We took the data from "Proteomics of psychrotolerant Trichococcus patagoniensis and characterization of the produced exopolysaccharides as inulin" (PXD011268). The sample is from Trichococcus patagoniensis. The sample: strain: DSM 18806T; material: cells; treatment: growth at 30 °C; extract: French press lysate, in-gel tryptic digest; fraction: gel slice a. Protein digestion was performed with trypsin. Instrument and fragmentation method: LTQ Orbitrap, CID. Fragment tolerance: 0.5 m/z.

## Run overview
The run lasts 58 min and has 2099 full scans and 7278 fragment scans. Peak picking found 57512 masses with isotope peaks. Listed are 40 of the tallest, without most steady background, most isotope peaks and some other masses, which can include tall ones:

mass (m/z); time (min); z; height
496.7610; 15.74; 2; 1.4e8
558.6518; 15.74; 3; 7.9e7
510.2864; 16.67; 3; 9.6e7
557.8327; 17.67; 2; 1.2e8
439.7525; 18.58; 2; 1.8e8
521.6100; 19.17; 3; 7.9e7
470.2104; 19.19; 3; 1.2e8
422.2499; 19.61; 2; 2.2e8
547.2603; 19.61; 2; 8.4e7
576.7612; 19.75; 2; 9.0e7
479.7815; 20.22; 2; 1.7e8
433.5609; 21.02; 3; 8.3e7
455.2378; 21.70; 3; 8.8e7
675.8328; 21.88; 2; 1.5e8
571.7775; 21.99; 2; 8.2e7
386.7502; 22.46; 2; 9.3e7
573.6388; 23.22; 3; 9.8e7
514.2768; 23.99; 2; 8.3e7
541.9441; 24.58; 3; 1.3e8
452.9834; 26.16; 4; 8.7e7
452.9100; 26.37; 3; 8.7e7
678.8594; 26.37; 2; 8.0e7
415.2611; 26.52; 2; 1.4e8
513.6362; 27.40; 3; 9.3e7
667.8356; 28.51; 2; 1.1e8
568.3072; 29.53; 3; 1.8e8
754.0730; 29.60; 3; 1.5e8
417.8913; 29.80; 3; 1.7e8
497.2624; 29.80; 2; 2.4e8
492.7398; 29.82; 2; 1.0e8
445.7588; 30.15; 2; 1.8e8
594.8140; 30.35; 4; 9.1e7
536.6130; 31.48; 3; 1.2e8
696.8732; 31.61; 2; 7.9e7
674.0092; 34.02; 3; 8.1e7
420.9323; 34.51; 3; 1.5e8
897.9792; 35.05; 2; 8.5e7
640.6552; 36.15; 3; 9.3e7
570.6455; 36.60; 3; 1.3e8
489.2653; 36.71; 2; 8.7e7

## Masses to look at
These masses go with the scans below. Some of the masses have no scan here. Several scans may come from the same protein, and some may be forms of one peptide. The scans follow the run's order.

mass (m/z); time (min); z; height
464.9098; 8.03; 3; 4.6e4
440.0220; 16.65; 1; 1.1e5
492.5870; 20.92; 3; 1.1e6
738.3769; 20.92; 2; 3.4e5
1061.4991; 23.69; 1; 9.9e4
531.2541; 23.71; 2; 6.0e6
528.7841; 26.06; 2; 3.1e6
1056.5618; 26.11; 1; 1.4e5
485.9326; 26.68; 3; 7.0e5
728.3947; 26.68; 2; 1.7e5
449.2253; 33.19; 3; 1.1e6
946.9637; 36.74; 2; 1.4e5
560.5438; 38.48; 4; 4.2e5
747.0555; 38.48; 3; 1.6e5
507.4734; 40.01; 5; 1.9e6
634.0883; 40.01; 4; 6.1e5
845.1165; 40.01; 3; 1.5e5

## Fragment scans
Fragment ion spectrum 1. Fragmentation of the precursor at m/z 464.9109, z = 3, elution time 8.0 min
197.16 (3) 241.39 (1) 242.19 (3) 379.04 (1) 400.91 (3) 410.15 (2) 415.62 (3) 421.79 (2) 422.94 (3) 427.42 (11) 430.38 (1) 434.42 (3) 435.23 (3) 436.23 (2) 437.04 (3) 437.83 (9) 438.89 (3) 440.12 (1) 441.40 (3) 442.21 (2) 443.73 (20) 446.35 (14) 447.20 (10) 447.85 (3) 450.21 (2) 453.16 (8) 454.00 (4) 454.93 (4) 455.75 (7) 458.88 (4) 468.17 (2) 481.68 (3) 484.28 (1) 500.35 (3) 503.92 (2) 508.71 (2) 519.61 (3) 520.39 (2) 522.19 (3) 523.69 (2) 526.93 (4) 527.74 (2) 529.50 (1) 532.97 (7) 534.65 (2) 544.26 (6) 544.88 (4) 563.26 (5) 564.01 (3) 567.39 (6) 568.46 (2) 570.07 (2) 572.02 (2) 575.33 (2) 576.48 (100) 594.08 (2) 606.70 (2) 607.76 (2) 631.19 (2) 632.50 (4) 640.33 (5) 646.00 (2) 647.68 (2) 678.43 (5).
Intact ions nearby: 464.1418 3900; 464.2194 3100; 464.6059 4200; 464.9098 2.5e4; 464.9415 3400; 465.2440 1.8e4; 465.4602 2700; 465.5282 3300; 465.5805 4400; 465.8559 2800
Peak labels: 563.26 -> y4+; 678.43 -> y5+ +D; 576.48 -> y9++; 427.42 -> y10+++ +K; 242.19 -> b2+ +LK
Suggested sequence: LKSEEKDQIM[Oxidation]R
Estimated confidence: very likely
Not ruled out: -
Source protein: ATP-dependent DNA helicase RecG (C8U37_12627, A0A2T5IAG6)

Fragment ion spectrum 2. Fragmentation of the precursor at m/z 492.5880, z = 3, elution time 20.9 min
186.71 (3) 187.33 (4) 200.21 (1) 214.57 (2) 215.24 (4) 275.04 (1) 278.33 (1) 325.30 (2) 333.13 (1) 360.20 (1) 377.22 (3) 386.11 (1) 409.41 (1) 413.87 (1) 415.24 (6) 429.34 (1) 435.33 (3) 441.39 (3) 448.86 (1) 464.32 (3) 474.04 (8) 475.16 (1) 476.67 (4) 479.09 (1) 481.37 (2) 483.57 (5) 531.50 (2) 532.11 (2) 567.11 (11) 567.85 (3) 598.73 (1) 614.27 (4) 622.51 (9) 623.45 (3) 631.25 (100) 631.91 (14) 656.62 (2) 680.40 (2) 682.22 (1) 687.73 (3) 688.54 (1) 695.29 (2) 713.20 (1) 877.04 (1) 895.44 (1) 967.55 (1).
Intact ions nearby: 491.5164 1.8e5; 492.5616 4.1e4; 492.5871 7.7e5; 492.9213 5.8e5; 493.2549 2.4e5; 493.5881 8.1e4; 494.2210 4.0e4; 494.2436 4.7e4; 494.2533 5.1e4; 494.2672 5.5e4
Peak labels: 532.11 -> y9++; 567.11 -> y10++ +A; 631.25 -> y11++ +Q; 687.73 -> y12++ +L; 622.51 -> y11-H2O++; 325.30 -> b3-H2O+
Suggested sequence: TLQAYMMAHPGKK
Estimated confidence: near certain
Not ruled out: -
Source protein: 1,4-alpha-glucan branching enzyme GlgB (glgB, A0A2T5IN37)

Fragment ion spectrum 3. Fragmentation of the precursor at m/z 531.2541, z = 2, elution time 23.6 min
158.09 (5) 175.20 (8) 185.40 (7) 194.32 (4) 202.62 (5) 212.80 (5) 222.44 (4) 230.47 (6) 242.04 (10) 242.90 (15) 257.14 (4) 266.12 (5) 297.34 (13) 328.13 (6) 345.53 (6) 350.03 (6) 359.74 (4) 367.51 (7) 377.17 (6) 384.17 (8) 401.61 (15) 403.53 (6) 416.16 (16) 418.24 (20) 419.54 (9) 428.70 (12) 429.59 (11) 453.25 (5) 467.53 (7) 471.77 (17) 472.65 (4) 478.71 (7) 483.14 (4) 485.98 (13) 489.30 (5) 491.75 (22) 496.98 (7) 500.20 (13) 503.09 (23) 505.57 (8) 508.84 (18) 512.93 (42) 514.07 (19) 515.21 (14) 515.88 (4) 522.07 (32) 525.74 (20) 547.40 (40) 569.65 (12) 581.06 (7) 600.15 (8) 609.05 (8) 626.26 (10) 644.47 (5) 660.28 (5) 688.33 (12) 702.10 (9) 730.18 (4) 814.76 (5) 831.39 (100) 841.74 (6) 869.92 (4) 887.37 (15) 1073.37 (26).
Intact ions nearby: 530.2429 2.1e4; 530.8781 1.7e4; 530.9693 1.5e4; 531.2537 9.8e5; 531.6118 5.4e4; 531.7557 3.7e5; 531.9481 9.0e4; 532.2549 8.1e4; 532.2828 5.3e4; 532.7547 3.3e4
Peak labels: 175.20 -> y1+ +R; 418.24 -> y3+ +GW; 547.40 -> y4+ +E; 660.28 -> y5+ +I; 831.39 -> y7+ +NG; 416.16 -> y7++; 887.37 -> b8+; 158.09 -> y1-NH3+; 471.77 -> y8-H2O++; 328.13 -> b3-NH3+; 384.17 -> b4-H2O+; 626.26 -> b6-H2O+; 522.07 -> prec-H2O++
Suggested sequence: TENGIEGWR
Estimated confidence: near certain
Not ruled out: -
Source protein: 1,4-alpha-glucan branching enzyme GlgB (glgB, A0A2T5IN37)

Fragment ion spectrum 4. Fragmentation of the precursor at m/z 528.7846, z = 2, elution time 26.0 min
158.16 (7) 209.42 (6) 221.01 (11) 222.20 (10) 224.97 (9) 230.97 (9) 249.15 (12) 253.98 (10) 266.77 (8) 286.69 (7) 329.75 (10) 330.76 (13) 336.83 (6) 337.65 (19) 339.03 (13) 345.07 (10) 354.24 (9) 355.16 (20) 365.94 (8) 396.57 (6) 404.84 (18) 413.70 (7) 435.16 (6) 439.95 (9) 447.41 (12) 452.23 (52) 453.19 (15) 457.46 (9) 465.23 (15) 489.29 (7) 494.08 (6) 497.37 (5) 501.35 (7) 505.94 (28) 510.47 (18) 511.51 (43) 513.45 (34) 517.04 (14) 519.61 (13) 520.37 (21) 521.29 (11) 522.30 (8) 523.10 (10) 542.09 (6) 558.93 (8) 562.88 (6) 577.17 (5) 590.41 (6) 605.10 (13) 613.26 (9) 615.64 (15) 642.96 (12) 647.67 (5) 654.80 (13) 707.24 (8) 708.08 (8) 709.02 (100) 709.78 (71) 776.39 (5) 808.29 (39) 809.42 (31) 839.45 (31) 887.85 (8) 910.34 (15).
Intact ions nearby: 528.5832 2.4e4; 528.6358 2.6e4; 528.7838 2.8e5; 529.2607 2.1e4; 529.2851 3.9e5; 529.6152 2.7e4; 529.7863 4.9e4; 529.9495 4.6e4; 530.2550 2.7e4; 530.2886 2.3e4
Peak labels: 355.16 -> y3+ +HAK; 452.23 -> y4+ +P; 523.10 -> y5+ +A; 709.02 -> y6+ +W; 808.29 -> y7+ +V; 404.84 -> y7++; 249.15 -> b2+ +FT; 605.10 -> b5+ +VWA; 839.45 -> b7+ +PH; 910.34 -> b8+ +A; 435.16 -> y4-NH3+; 230.97 -> b2-H2O+; 221.01 -> a2+; 577.17 -> a5+; 519.61 -> prec-H2O++; 453.19 -> y4+ M+1
Suggested sequence: FTVWAPHAK
Estimated confidence: near certain
Not ruled out: -
Source protein: 1,4-alpha-glucan branching enzyme GlgB (glgB, A0A2T5IN37)

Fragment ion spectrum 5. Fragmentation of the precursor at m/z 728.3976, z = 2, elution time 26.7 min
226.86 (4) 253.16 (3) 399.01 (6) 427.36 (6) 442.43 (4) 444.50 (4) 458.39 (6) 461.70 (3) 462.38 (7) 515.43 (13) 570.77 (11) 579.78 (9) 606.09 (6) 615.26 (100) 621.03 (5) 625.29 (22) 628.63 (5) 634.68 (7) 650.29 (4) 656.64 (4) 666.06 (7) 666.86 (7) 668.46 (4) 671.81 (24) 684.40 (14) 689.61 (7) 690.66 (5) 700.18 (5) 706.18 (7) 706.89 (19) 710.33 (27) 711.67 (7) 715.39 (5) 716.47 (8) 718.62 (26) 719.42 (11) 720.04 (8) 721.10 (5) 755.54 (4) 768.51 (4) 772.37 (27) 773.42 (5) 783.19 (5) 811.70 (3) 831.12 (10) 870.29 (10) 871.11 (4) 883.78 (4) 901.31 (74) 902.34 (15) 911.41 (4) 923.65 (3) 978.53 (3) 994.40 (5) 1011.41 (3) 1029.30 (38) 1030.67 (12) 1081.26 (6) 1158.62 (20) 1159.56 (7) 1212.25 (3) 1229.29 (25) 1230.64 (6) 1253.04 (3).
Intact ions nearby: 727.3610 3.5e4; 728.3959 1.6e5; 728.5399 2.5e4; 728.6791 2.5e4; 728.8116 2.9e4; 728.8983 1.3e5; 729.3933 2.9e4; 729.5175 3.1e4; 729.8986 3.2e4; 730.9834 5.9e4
Peak labels: 462.38 -> y4+; 625.29 -> y5+ +Y; 772.37 -> y6+ +F; 901.31 -> y7+ +E; 1029.30 -> y8+ +K; 515.43 -> y8++; 1158.62 -> y9+ +E; 579.78 -> y9++; 1229.29 -> y10+ +A; 615.26 -> y10++; 671.81 -> y11++ +I; 427.36 -> b4+; 684.40 -> b6+ +KE; 994.40 -> b8+ +FY; 1011.41 -> y8-H2O+; 570.77 -> y9-H2O++; 773.42 -> y6+ M+1; 902.34 -> y7+ M+1; 1159.56 -> y9+ M+1
Suggested sequence: LIAEKEFYSTVR
Estimated confidence: near certain
Not ruled out: -
Source protein: Glutathione biosynthesis bifunctional protein GshAB (gshAB, A0A2T5IR92)

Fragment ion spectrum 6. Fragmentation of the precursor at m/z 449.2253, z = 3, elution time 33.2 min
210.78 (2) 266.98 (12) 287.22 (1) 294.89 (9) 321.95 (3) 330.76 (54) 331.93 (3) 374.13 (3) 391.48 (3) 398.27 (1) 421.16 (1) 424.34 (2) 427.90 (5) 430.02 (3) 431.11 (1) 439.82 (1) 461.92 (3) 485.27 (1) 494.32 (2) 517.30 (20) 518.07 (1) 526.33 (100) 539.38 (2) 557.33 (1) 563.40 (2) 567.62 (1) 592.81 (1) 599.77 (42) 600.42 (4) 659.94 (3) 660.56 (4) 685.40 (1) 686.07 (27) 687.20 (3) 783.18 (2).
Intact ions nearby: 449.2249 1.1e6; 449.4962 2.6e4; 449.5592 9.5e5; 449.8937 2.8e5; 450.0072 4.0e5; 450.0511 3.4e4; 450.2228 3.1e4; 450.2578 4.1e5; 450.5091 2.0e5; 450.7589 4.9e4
Peak labels: 660.56 -> y5+; 330.76 -> y5++; 461.92 -> y7++ +M[Oxidation]D; 526.33 -> y8++ +E; 599.77 -> y9++ +F; 294.89 -> b2+ +FF; 686.07 -> b5+ +EM[Oxidation]D; 517.30 -> y8-H2O++; 266.98 -> a2+; 687.20 -> b5+ M+1
Suggested sequence: FFEM[Oxidation]DPLFRK
Estimated confidence: near certain
Not ruled out: -
Source protein: 1,4-alpha-glucan branching enzyme GlgB (glgB, A0A2T5IN37)

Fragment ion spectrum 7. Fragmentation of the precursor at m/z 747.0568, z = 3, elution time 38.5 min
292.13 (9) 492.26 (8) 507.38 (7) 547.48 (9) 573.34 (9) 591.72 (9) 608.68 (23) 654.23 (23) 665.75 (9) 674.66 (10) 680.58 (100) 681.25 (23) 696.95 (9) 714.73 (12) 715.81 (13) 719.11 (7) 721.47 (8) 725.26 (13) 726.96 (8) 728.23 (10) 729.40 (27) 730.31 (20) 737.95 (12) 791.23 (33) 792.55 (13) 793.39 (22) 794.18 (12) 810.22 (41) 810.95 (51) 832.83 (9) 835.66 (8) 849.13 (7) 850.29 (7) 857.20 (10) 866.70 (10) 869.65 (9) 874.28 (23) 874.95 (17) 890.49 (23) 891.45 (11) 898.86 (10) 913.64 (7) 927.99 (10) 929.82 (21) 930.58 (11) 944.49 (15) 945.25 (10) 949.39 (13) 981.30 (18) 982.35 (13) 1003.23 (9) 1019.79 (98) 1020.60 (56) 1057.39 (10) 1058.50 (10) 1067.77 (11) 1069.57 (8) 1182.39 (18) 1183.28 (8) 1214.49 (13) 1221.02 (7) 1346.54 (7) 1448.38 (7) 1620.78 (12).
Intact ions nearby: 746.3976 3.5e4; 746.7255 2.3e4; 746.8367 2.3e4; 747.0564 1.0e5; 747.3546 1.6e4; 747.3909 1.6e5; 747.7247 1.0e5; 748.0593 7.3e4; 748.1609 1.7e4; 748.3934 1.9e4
Peak labels: 507.38 -> y4+; 654.23 -> y5+ +F; 791.23 -> y6+ +H; 890.49 -> y7+ +V; 1182.39 -> y9+ +YE; 591.72 -> y9++; 810.22 -> y13++; 874.28 -> y14++ +K; 1019.79 -> y16++ +YQ; 680.58 -> y16+++; 492.26 -> b4+; 944.49 -> b8+; 1057.39 -> b9+ +I; 725.26 -> b12++ +YEV; 793.39 -> b13++ +H; 715.81 -> b12-H2O++; 891.45 -> y7+ M+1; 1183.28 -> y9+ M+1
Suggested sequence: SIYQKPLNIYEVHFSSWK
Estimated confidence: near certain
Not ruled out: -
Source protein: 1,4-alpha-glucan branching enzyme GlgB (glgB, A0A2T5IN37)

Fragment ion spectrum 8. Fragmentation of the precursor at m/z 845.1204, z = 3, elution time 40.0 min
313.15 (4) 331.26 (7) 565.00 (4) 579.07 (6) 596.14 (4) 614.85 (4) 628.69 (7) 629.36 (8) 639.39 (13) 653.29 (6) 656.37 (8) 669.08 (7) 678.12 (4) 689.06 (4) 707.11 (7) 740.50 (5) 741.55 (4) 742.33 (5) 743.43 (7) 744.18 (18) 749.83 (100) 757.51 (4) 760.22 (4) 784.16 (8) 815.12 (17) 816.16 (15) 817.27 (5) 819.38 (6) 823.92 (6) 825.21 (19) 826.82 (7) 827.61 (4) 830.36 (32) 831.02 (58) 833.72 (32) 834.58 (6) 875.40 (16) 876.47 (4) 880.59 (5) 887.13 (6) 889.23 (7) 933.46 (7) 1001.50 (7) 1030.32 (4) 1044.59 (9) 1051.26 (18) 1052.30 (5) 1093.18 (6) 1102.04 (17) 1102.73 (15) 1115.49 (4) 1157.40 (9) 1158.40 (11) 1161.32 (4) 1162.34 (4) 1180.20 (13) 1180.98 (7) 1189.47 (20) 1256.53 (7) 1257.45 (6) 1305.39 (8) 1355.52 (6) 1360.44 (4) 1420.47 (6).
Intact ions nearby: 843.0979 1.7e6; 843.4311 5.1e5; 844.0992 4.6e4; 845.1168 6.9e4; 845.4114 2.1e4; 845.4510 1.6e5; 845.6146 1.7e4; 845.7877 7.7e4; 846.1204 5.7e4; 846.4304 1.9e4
Peak labels: 331.26 -> y2+ +RR; 656.37 -> y5+ +PVE; 757.51 -> y6+ +T; 689.06 -> y11++; 875.40 -> y14++ +FLI; 784.16 -> b7+; 1044.59 -> b9+ +FL; 1157.40 -> b10+ +I; 815.12 -> b14++; 889.23 -> b15++ +F; 1102.04 -> b19++; 1180.20 -> b20++ +R; 313.15 -> y2-H2O+; 1001.50 -> y8-NH3+; 639.39 -> y10++ or y5-NH3+
Suggested sequence: TGEKPRDFLIVVC[Carbamidomethyl]NFTPVERR
Estimated confidence: near certain
Not ruled out: -
Source protein: 1,4-alpha-glucan branching enzyme GlgB (glgB, A0A2T5IN37)

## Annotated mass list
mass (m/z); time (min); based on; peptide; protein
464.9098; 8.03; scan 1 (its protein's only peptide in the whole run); LKSEEKDQIM[Oxidation]R; ATP-dependent DNA helicase RecG (A0A2T5IAG6) (rests on one peptide)
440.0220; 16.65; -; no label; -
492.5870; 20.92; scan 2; TLQAYMMAHPGKK; glgB
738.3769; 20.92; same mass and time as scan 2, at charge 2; TLQAYMMAHPGKK; glgB
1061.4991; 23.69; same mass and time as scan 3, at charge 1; TENGIEGWR; glgB
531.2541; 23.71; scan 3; TENGIEGWR; glgB
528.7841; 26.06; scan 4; FTVWAPHAK; glgB
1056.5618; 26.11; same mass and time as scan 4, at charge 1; FTVWAPHAK; glgB
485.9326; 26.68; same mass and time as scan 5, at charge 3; LIAEKEFYSTVR; gshAB
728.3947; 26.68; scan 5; LIAEKEFYSTVR; gshAB
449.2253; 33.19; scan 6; FFEM[Oxidation]DPLFRK; glgB
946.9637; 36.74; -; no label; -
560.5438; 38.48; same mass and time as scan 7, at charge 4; SIYQKPLNIYEVHFSSWK; glgB
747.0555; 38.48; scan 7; SIYQKPLNIYEVHFSSWK; glgB
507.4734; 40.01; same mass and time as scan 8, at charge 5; TGEKPRDFLIVVC[Carbamidomethyl]NFTPVERR; glgB
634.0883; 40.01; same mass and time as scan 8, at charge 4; TGEKPRDFLIVVC[Carbamidomethyl]NFTPVERR; glgB
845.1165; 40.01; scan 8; TGEKPRDFLIVVC[Carbamidomethyl]NFTPVERR; glgB

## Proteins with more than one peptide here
- Scans 2, 3, 4, 6, 7 and 8: 6 peptides of 1,4-alpha-glucan branching enzyme GlgB (glgB, A0A2T5IN37). These scans cover residues 36-53, 144-161, 396-405, 456-468 and 546-566 of its 636 residues.